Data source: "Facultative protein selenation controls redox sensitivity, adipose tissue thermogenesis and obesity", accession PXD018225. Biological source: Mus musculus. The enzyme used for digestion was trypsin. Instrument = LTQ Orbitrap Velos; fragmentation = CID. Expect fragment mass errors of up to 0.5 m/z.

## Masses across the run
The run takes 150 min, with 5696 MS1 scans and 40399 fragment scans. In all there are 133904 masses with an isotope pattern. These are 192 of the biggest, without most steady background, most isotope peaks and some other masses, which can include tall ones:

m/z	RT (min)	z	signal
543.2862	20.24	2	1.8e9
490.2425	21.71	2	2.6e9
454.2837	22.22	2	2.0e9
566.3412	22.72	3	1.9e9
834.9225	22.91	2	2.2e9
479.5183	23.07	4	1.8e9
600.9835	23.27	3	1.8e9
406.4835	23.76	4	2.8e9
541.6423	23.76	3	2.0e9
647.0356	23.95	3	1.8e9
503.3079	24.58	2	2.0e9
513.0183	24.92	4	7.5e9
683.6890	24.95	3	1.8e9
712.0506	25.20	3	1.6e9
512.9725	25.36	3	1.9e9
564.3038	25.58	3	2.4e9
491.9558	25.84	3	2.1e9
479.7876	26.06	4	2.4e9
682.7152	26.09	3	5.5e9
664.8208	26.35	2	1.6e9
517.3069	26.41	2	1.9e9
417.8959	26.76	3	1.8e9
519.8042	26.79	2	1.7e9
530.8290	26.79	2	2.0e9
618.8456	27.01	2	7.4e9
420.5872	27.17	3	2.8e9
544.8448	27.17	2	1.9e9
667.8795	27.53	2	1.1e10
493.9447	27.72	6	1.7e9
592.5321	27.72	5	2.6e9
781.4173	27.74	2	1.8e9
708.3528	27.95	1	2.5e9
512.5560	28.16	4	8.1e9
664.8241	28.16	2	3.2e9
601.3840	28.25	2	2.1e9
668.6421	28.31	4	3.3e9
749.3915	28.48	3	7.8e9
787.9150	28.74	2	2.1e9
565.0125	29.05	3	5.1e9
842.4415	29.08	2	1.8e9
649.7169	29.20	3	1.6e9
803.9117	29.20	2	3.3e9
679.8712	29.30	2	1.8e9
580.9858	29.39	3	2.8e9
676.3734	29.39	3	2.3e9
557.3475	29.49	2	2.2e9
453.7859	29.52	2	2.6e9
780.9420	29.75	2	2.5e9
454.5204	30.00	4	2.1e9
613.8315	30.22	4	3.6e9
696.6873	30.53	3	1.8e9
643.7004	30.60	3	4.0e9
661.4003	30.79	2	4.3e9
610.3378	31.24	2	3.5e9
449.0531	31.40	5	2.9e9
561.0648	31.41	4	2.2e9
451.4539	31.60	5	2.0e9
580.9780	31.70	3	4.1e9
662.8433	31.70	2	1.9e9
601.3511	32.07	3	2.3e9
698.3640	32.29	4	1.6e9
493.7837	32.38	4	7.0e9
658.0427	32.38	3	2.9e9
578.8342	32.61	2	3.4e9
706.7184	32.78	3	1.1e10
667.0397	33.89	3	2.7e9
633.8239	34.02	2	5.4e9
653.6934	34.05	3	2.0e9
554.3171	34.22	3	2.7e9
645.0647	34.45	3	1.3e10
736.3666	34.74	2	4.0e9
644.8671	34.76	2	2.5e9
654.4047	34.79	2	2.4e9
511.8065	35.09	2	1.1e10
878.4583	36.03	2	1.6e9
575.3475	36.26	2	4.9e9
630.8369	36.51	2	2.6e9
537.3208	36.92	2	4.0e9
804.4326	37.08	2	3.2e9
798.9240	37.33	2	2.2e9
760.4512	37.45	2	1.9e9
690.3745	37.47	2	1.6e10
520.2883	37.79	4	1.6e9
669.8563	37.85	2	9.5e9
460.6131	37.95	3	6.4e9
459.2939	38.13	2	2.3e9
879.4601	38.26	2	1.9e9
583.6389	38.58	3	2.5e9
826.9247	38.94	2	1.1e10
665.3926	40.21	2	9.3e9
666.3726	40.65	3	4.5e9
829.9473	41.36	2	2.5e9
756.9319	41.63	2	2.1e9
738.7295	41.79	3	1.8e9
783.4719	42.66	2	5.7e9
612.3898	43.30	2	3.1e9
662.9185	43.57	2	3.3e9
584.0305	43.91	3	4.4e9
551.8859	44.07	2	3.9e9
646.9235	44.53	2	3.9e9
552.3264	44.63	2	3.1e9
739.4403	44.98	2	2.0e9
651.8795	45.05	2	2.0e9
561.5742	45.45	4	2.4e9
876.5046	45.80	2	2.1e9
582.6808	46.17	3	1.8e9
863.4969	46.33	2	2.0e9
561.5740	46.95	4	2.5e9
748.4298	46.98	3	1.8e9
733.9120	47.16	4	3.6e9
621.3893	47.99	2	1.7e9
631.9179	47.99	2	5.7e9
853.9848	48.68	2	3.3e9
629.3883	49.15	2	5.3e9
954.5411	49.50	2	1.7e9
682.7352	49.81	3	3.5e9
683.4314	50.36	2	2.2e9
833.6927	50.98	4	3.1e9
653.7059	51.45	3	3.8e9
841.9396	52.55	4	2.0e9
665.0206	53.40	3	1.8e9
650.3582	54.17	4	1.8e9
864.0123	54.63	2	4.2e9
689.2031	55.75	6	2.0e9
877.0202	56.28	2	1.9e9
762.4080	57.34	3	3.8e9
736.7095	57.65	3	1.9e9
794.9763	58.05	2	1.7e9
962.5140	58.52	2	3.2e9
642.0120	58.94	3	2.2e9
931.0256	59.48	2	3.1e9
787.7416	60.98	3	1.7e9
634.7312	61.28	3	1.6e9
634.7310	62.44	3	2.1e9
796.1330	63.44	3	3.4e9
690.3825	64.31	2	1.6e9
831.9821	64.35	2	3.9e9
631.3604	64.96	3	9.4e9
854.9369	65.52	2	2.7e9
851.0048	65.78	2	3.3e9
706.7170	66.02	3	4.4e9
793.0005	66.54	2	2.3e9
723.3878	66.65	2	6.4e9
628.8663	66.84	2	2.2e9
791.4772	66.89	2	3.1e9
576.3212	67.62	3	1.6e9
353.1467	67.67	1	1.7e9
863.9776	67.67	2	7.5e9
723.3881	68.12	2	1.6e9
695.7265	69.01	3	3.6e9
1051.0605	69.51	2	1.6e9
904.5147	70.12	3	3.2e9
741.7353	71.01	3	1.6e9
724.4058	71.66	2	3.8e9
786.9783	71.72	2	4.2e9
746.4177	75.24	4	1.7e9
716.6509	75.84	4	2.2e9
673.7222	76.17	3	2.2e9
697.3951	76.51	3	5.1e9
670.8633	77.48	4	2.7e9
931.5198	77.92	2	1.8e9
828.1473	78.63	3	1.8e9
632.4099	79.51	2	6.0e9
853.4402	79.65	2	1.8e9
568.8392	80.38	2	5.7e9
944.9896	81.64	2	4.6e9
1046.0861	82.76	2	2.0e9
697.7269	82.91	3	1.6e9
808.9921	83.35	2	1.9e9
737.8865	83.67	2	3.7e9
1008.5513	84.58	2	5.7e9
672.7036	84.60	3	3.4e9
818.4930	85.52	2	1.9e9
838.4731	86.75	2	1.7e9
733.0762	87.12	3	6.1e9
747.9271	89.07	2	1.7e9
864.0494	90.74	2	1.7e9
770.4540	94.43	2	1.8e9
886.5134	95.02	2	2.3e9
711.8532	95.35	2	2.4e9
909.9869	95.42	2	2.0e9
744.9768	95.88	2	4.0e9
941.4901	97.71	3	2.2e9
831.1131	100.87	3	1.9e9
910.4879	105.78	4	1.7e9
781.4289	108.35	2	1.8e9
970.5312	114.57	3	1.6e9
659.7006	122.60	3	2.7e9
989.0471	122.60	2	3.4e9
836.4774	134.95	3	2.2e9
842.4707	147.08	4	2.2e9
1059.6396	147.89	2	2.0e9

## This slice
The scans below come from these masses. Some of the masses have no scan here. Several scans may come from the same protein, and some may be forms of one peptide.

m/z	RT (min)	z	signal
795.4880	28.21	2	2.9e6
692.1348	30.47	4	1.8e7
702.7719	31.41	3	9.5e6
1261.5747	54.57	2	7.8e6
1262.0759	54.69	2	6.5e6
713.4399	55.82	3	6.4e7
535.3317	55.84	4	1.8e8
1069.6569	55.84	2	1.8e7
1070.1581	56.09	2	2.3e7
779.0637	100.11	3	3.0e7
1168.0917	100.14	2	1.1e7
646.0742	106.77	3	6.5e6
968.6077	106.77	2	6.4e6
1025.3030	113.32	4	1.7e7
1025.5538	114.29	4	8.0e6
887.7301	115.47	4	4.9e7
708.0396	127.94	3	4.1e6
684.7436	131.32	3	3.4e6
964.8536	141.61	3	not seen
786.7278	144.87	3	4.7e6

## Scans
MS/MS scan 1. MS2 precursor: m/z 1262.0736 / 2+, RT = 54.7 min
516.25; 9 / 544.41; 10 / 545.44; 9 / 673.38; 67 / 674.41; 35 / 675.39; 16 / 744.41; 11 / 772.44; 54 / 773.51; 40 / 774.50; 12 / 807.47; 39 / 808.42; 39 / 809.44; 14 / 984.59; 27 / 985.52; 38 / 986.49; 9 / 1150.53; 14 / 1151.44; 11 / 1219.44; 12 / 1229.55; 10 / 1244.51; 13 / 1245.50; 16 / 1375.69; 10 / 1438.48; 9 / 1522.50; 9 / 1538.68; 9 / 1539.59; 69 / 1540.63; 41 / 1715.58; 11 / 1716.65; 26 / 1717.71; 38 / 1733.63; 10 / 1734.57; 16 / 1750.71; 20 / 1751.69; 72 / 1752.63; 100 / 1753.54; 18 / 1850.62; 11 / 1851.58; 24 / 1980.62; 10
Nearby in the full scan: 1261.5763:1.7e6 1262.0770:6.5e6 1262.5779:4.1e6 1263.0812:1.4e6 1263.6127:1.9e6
Peaks accounted for:
673.38,b3
772.44,b4
807.47,y8
674.41,b3+i
984.59,b6
1750.71,y16
1150.53,y10
744.41,a4
1151.44,y10+i
1733.63,y16-NH3
544.41,b2
1538.68,y14
516.25,a2
Candidates, best first:
1. (+229.16)-QWEVPDTASEC(+125.05)DSLNSSSGR selected as M+1 45%
2. (+229.16)-QWEVPDTASEC(+125.05)DSLN(+0.98)SSSGR 40%
Either deamidation, or the instrument picked a heavier isotope.
Source protein: Stromal interaction molecule 2 (Stim2, P83093)

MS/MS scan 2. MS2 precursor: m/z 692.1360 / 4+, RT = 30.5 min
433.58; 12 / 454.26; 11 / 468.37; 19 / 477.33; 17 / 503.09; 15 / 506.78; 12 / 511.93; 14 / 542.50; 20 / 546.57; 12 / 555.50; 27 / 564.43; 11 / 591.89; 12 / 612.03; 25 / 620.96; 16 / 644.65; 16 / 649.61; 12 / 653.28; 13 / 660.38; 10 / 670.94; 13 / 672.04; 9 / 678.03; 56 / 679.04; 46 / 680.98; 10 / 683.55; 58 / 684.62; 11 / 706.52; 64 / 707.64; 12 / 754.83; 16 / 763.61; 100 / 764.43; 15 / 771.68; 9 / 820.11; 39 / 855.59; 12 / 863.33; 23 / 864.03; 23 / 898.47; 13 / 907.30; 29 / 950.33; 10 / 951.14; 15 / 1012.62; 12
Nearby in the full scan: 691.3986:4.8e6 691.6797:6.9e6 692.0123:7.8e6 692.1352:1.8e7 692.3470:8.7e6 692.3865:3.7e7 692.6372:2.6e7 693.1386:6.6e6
Peaks accounted for:
763.61,y12^2
706.52,y11^2 or b12^2
678.03,b11^2
820.11,y13^2
907.30,y15^2
542.50,y7^2
477.33,b7^2
620.96,b10^2
649.61,y9^2
591.89,y8^2
454.26,b2
564.43,b9^2
771.68,y20^3
Candidates, best first:
1. (+229.16)-SHLGQNSSSLNGGDVINLRPNK(+229.16) 99%
Source protein: Ras-related protein Rab-23 (Rab23, P35288)

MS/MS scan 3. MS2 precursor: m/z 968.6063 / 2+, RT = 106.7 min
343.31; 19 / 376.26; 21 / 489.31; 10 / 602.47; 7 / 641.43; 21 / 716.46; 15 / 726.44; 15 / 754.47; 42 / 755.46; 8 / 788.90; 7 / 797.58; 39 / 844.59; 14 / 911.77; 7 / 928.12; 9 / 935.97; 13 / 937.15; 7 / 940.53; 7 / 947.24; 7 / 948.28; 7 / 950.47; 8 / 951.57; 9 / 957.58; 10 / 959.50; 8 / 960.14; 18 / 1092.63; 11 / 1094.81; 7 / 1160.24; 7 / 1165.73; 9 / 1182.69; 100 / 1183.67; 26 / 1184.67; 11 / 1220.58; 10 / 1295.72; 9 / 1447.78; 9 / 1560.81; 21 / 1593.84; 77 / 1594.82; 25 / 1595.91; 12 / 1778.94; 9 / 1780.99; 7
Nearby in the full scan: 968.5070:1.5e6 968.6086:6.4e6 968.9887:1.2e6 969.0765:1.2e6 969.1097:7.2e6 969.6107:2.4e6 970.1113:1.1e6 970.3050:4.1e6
Peaks accounted for:
1182.69,y8
1593.84,y12
754.47,b5
797.58,y12^2
1183.67,y8+i
1594.82,y12+i
1560.81,b12
641.43,b4
376.26,y1
343.31,b1
726.44,a5
716.46,y4
844.59,y5
1092.63,b8
957.58,y6
489.31,y2
1220.58,b9
1447.78,b11
1165.73,y8-NH3
951.57,a7
1295.72,y9
959.50,precursor-H2O^2
755.46,b5+i
602.47,y3
940.53,y6-NH3
Candidates, best first:
1. (+229.16)-LPSNLPQLQNLIK(+229.16) 99%
Source protein: Protein SDA1 homolog (Sdad1, Q80UZ2)

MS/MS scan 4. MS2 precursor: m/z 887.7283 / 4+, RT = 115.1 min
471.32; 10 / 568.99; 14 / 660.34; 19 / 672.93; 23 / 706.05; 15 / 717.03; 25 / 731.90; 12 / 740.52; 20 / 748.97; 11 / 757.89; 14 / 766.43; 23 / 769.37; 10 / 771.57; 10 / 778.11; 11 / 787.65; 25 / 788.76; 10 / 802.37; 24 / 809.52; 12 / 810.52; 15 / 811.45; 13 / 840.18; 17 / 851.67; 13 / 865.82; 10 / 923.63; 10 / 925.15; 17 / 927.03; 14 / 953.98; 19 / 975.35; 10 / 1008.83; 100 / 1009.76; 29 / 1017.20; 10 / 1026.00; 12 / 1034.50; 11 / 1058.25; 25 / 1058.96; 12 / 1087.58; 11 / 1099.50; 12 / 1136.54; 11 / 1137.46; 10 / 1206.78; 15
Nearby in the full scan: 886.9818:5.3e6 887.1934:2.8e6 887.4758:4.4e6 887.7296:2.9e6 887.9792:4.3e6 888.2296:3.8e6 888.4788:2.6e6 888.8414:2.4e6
Peaks accounted for:
787.65,y15^2
953.98,y18^2
925.15,y17^2
810.52,y8
568.99,y11^2
851.67,y16^2
809.52,b5
1026.00,y20^2
1136.54,y11
471.32,b2
923.63,b15^2
Candidates, best first:
1. (+229.16)-QIPLQSPDLEFGSGFQPQVLPTQPSPVAPSR selected as M+1 35%
2. (+229.16)-QIPLQSPDLEFGSGFQ(+0.98)PQVLPTQPSPVAPSR 5%
3. (+229.16)-QIPLQSPDLEFGSGFQPQ(+0.98)VLPTQPSPVAPSR 5%
4. other 55%
Source protein: ER membrane protein complex subunit 1 (Emc1, Q8C7X2), if the peptide is right

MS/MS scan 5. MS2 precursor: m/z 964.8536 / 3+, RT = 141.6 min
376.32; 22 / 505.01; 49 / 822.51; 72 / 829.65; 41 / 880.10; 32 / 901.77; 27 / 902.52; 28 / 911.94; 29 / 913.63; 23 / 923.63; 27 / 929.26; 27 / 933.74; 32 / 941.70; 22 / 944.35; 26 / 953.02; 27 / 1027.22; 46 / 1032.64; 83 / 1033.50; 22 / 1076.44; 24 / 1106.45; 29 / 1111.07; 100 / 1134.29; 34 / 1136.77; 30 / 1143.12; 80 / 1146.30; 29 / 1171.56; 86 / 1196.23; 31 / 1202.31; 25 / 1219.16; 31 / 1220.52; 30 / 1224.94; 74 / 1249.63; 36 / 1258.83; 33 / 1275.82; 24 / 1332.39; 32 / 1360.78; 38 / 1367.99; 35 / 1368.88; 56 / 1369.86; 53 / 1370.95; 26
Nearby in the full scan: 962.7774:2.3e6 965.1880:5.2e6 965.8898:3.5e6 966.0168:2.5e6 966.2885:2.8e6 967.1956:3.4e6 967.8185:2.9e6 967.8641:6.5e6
Peaks accounted for:
1032.64,b12^2
822.51,y9^2
829.65,y5
1249.63,b8
880.10,y10^2
1219.16,y15^2
1146.30,b14^2
944.35,y6
1076.44,y13^2
1275.82,y16^2
376.32,y1
Candidates, best first:
1. (+229.16)-LIC(+125.05)GFMDDC(+125.05)K(+229.16)NDINLLK(+229.16) 99%
Source protein: Golgi apparatus protein 1 (Glg1, Q61543)

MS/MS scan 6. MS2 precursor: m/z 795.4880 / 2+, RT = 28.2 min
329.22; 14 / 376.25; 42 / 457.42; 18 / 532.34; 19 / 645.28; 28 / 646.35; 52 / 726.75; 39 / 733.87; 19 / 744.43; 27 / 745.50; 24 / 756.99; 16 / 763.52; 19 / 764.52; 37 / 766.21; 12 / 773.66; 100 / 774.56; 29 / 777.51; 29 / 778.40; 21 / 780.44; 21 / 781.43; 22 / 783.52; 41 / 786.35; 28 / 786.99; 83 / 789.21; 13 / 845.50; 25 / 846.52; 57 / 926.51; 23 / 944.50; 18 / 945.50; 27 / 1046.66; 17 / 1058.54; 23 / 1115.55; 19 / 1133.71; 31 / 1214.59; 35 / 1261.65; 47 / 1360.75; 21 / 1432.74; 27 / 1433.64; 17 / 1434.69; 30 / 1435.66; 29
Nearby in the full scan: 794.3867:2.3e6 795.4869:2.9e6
Peaks accounted for:
846.52,y6
646.35,y4
1261.65,y10
376.25,y1
1214.59,b10
1133.71,y9
786.35,precursor-H2O^2
645.28,b4
744.43,b5
945.50,y7
845.50,b6
926.51,b7-H2O
1058.54,b8
532.34,y3
1115.55,b9
944.50,b7
457.42,b2 or y2-H2O
1046.66,y8
329.22,b1
Candidates, best first:
1. (+229.16)-VQSTVTVNGVK(+229.16) 99%
Source protein: Transmembrane protein 176B (Tmem176b, Q9R1Q6)

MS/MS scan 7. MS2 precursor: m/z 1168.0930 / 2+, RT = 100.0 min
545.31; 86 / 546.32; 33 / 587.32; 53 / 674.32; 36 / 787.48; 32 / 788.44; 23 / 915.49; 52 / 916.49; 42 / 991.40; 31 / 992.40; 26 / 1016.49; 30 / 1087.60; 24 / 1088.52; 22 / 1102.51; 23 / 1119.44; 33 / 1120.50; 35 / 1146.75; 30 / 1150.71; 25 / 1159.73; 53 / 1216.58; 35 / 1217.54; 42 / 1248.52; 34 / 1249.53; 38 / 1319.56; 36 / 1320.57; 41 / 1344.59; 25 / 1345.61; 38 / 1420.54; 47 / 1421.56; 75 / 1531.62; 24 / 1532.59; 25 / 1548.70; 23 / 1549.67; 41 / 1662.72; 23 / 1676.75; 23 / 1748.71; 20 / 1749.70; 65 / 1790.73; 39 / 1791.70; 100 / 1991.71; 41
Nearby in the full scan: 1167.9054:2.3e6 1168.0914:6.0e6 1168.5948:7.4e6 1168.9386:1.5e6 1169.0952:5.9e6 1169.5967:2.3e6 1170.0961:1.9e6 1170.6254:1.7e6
Peaks accounted for:
545.31,y4
587.32,b3
915.49,b6
1420.54,y12
1790.73,b14
1319.56,y11
674.32,b4
1216.58,b9
1248.52,y10
546.32,y4+i
1119.44,y9
787.48,b5
991.40,y8
1016.49,b7
1344.59,b10
1532.59,y13-NH3+i
1531.62,y13-NH3
1087.60,b8
1102.51,y9-NH3
1548.70,y13
1748.71,y15
Candidates, best first:
1. (+229.16)-DLESLQTAEQSLMDLQER 99%
Source protein: Stromal interaction molecule 2 (Stim2, P83093)

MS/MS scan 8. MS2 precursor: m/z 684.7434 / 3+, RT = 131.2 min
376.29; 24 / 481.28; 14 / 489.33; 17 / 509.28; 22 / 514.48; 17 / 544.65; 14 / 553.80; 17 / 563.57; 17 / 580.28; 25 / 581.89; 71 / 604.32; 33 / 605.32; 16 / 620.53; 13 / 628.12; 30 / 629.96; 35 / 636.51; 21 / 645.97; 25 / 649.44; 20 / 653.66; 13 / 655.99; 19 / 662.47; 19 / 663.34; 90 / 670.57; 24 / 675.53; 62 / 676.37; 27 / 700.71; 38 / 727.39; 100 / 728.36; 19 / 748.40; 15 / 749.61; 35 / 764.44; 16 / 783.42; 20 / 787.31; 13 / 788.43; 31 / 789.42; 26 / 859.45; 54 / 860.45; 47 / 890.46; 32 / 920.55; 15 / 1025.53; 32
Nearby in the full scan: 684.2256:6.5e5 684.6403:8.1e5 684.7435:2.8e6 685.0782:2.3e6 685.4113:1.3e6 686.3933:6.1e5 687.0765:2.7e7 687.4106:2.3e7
Peaks accounted for:
727.39,y7
663.34,b9^2
581.89,b8^2
890.46,y8
1025.53,b7
783.42,b5
728.36,y7+i
514.48,y9^2
748.40,y13^2
Candidates, best first:
1. (+229.16)-VLDILLEHYPALITGR 99%
Source protein: Testis-expressed protein 10 (Tex10, Q3URQ0)

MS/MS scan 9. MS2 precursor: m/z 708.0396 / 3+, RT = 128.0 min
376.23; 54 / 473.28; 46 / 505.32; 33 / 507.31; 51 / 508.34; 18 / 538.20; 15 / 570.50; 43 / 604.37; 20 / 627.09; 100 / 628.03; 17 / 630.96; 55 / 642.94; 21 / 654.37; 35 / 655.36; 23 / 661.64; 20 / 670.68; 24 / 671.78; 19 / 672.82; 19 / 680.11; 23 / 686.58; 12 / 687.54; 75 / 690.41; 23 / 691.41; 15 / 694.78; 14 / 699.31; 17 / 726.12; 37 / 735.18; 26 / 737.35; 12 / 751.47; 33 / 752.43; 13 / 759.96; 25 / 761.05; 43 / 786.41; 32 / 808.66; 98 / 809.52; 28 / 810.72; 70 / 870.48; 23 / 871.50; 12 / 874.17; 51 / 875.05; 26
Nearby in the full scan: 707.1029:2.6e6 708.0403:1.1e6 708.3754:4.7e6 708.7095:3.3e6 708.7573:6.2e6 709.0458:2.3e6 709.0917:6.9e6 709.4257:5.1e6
Peaks accounted for:
627.09,b8^2
808.66,b11^2
376.23,y1
874.17,b12^2
507.31,y2
570.50,b7^2
726.12,b10-H2O^2
654.37,y3
735.18,b10^2
670.68,b9^2
870.48,y5
508.34,y2+i
871.50,y5+i
Candidates, best first:
1. (+229.16)-NLDC(+125.05)PELISEFMK(+229.16) 90%
Source protein: Chromobox protein homolog 5 (Cbx5, Q61686)

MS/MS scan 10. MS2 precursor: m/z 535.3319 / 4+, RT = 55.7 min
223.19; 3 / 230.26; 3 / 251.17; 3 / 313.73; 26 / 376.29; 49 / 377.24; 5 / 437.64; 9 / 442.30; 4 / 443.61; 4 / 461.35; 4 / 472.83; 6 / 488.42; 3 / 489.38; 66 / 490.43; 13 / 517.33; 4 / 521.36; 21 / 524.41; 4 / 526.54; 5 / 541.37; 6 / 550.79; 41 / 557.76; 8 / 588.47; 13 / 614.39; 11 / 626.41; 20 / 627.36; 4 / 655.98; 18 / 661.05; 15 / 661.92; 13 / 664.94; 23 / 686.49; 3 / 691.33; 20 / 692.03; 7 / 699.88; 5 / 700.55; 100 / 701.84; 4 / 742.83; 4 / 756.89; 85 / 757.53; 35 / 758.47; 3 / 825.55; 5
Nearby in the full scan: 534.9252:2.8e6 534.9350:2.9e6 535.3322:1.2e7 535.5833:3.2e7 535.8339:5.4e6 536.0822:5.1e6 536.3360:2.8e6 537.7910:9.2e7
Peaks accounted for:
700.55,b8^2
756.89,b9^2
489.38,y2
376.29,y1
550.79,b10^3
313.73,y3^2
664.94,b7^2
626.41,y3
691.33,b8-H2O^2
655.98,b7-H2O^2
490.43,y2+i
588.47,b11^3
614.39,b6^2
557.76,b5^2
472.83,b3^2
541.37,y8^2
377.24,y1+i
825.55,b10^2
627.36,y3+i
Candidates, best first:
1. (+229.16)-C(+125.05)K(+229.16)ELGITALHIK(+229.16) 99%
Source protein: Small ribosomal subunit protein uS11 (Rps14, P62264)

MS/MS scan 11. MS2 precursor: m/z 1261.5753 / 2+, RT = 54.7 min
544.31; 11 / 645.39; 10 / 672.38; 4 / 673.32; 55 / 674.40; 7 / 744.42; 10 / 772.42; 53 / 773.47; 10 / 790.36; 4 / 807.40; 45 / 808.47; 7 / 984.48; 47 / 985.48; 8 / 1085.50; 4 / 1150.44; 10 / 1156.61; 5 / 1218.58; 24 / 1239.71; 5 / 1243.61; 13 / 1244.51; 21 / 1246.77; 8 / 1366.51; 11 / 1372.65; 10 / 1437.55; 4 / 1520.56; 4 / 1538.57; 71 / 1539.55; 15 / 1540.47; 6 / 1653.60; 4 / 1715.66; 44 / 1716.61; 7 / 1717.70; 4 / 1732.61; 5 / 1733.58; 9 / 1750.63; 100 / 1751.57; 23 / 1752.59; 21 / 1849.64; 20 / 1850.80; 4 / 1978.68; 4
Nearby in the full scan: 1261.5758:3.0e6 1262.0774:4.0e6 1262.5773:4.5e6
Peaks accounted for:
1750.63,y16
1538.57,y14
673.32,b3
772.42,b4
984.48,b6
807.40,y8
1715.66,b12
1751.57,y16+i
1849.64,y17
1539.55,y14+i
1243.61,b9
1366.51,y12
544.31,b2
744.42,a4
1150.44,y10
773.47,b4+i
645.39,a3
1372.65,b10
1733.58,y16-NH3
985.48,b6+i
808.47,y8+i
1716.61,b12+i
674.40,b3+i
1732.61,y16-H2O
1156.61,b8
1520.56,y14-H2O
1085.50,b7
1653.60,y15
1437.55,y13
1850.80,y17+i
790.36,y8-NH3
1978.68,y18
Candidates, best first:
1. (+229.16)-QWEVPDTASEC(+125.05)DSLNSSSGR 99%
Source protein: Stromal interaction molecule 2 (Stim2, P83093)

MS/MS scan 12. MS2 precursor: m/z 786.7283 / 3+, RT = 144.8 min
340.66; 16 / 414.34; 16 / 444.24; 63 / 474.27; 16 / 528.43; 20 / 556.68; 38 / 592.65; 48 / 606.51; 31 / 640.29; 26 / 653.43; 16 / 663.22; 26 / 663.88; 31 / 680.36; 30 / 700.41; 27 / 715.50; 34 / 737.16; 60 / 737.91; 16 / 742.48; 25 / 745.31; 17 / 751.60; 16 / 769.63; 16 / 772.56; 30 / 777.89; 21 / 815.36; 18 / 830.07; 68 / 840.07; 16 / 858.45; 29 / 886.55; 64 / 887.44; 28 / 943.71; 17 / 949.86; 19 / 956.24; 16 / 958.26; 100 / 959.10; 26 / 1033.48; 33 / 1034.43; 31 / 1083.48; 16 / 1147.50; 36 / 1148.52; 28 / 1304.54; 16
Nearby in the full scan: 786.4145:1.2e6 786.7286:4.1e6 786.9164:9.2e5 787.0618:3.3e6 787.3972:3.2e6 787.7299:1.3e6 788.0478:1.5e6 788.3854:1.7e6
Peaks accounted for:
958.26,y15^2
830.07,b12^2
886.55,b13^2 or y7
444.24,b2
737.16,b10^2
556.68,b7^2
1147.50,y9
1033.48,y8
606.51,b8^2
772.56,b11^2
680.36,b4
1148.52,y9+i
700.41,y5
663.22,b9^2
528.43,b6^2
815.36,y6
1083.48,b16-H2O^2
840.07,y13^2
340.66,b4^2
474.27,y3
414.34,b5^2
Candidates, best first:
1. (+229.16)-VDVHFC(+125.05)GVNFADILAC(+125.05)R 99%
Source protein: Quinone oxidoreductase-like protein 2 (Cryzl2, Q3UNZ8)

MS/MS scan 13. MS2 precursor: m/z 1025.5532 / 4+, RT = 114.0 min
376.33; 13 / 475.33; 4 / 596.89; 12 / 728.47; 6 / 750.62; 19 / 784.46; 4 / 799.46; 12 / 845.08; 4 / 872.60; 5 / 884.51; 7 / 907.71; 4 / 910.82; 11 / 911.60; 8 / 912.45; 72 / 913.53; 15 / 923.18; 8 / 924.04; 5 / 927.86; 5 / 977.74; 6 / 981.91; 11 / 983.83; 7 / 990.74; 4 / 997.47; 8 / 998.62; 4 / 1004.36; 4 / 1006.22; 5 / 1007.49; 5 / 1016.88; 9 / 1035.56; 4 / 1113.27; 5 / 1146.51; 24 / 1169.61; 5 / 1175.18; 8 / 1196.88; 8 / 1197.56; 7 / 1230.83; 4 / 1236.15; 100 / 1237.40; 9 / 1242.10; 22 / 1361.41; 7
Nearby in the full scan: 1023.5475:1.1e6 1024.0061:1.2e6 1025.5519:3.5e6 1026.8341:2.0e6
Peaks accounted for:
750.62,b9^2
376.33,y1
596.89,b6^2
799.46,b10^2
923.18,b12^2
872.60,b11^2
1035.56,y8
475.33,y2
Candidates, best first:
1. (+229.16)-GQYQEK(+229.16)PPLPFTPGMEFSGAVLETGTDVSTVK(+229.16) selected as M+1 90%
Source protein: Quinone oxidoreductase-like protein 2 (Cryzl2, Q3UNZ8)

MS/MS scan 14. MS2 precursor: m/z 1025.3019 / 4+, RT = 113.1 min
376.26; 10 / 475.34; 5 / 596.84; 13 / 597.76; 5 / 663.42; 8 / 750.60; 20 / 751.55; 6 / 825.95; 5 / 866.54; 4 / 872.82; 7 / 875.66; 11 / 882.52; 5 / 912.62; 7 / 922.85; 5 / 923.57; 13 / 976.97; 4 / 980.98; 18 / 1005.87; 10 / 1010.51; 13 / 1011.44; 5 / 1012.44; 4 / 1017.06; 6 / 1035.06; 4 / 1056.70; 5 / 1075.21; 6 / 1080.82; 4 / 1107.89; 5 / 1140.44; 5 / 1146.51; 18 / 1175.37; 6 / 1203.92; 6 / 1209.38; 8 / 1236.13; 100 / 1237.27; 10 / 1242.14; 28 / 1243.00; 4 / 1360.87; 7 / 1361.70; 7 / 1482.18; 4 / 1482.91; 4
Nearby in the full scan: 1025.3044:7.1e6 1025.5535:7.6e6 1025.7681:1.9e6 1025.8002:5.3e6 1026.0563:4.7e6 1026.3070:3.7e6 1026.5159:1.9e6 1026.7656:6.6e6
Peaks accounted for:
750.60,b9^2
596.84,b6^2
376.26,y1
663.42,y4
1203.92,b17^2
475.34,y2
1482.91,b9-NH3
Candidates, best first:
1. (+229.16)-GQYQEK(+229.16)PPLPFTPGMEFSGAVLETGTDVSTVK(+229.16) 90%
Source protein: Quinone oxidoreductase-like protein 2 (Cryzl2, Q3UNZ8)

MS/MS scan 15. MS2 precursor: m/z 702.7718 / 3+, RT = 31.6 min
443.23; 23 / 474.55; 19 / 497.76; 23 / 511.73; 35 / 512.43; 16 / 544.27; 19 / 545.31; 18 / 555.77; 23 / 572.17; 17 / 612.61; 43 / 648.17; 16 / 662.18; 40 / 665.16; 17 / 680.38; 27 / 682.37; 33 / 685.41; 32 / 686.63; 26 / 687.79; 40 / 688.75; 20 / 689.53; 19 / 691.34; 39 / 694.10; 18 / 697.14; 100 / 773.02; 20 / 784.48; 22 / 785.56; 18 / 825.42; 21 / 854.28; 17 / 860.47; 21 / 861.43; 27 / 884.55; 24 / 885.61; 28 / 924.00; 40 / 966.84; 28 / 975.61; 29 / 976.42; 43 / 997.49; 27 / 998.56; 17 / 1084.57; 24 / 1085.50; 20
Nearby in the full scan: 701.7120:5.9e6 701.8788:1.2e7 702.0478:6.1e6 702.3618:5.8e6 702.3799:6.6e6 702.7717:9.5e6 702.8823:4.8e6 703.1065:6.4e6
Peaks accounted for:
697.14,precursor-H2O^3
612.61,b7^2
662.18,b8^2
511.73,b5^2
685.41,y6
885.61,b4
966.84,b14^2
997.49,y9
1084.57,y10
443.23,b4^2
784.48,y7
1085.50,y10+i
998.56,y9+i
Candidates, best first:
1. (+229.16)-K(+229.16)AVQHSNVVINLIGR 99%
Source protein: NADH dehydrogenase [ubiquinone] 1 alpha subcomplex subunit 9, mitochondrial (Ndufa9, Q9DC69)

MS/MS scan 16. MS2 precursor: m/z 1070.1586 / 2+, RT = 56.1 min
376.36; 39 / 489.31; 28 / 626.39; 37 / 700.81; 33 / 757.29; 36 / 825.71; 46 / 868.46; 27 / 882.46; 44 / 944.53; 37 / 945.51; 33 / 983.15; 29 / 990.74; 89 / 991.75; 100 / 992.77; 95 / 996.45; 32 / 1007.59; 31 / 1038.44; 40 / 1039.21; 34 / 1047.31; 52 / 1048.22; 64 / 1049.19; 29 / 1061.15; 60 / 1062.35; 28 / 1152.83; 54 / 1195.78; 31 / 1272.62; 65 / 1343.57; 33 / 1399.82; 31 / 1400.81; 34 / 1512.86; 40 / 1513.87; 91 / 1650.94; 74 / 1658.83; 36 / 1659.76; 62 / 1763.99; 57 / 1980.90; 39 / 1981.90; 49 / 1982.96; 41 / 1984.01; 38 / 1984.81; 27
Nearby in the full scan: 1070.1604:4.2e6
Peaks accounted for:
825.71,b10^2
1512.86,b9
376.36,y1
626.39,y3
944.53,b3
1400.81,b8+i
1399.82,b8
489.31,y2
Candidates, best first:
1. (+229.16)-C(+125.05)K(+229.16)ELGITALHIK(+229.16) selected as M+1 70%
2. other 30%
Source protein: Small ribosomal subunit protein uS11 (Rps14, P62264), if the peptide is right

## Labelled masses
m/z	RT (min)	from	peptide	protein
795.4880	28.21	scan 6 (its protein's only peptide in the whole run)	(+229.16)-VQSTVTVNGVK(+229.16)	Tmem176b (rests on one peptide)
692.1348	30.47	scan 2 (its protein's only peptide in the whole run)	(+229.16)-SHLGQNSSSLNGGDVINLRPNK(+229.16)	Rab23 (rests on one peptide)
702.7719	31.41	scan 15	(+229.16)-K(+229.16)AVQHSNVVINLIGR	Ndufa9
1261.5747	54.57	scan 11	(+229.16)-QWEVPDTASEC(+125.05)DSLNSSSGR	Stim2
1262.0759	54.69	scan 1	(+229.16)-QWEVPDTASEC(+125.05)DSLNSSSGR selected as M+1 (uncertain)	Stim2
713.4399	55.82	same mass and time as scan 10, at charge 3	(+229.16)-C(+125.05)K(+229.16)ELGITALHIK(+229.16)	Rps14
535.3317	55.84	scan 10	(+229.16)-C(+125.05)K(+229.16)ELGITALHIK(+229.16)	Rps14
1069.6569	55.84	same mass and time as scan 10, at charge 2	(+229.16)-C(+125.05)K(+229.16)ELGITALHIK(+229.16)	Rps14
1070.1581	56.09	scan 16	(+229.16)-C(+125.05)K(+229.16)ELGITALHIK(+229.16) selected as M+1 (uncertain)	Rps14, if the peptide is right
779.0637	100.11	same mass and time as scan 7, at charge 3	(+229.16)-DLESLQTAEQSLMDLQER	Stim2
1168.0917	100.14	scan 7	(+229.16)-DLESLQTAEQSLMDLQER	Stim2
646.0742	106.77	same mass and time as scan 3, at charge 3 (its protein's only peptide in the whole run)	(+229.16)-LPSNLPQLQNLIK(+229.16)	Sdad1 (rests on one peptide)
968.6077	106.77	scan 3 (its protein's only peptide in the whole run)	(+229.16)-LPSNLPQLQNLIK(+229.16)	Sdad1 (rests on one peptide)
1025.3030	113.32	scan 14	(+229.16)-GQYQEK(+229.16)PPLPFTPGMEFSGAVLETGTDVSTVK(+229.16)	Cryzl2
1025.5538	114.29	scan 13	(+229.16)-GQYQEK(+229.16)PPLPFTPGMEFSGAVLETGTDVSTVK(+229.16) selected as M+1	Cryzl2
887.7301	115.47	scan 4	(+229.16)-QIPLQSPDLEFGSGFQPQVLPTQPSPVAPSR selected as M+1 (only a guess)	Emc1, if the peptide is right
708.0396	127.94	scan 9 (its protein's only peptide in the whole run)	(+229.16)-NLDC(+125.05)PELISEFMK(+229.16)	Cbx5 (rests on one peptide)
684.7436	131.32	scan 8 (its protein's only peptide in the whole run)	(+229.16)-VLDILLEHYPALITGR	Tex10 (rests on one peptide)
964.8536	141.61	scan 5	(+229.16)-LIC(+125.05)GFMDDC(+125.05)K(+229.16)NDINLLK(+229.16)	Glg1
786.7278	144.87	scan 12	(+229.16)-VDVHFC(+125.05)GVNFADILAC(+125.05)R	Cryzl2

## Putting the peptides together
- Scans 1, 7 and 11: 2 peptides of Stromal interaction molecule 2 (Stim2, P83093). These scans cover residues 251-268 and 587-606 of its 746 residues.
- Scans 12, 13 and 14: 2 peptides of Quinone oxidoreductase-like protein 2 (Cryzl2, Q3UNZ8). These scans cover residues 56-104 of its 350 residues.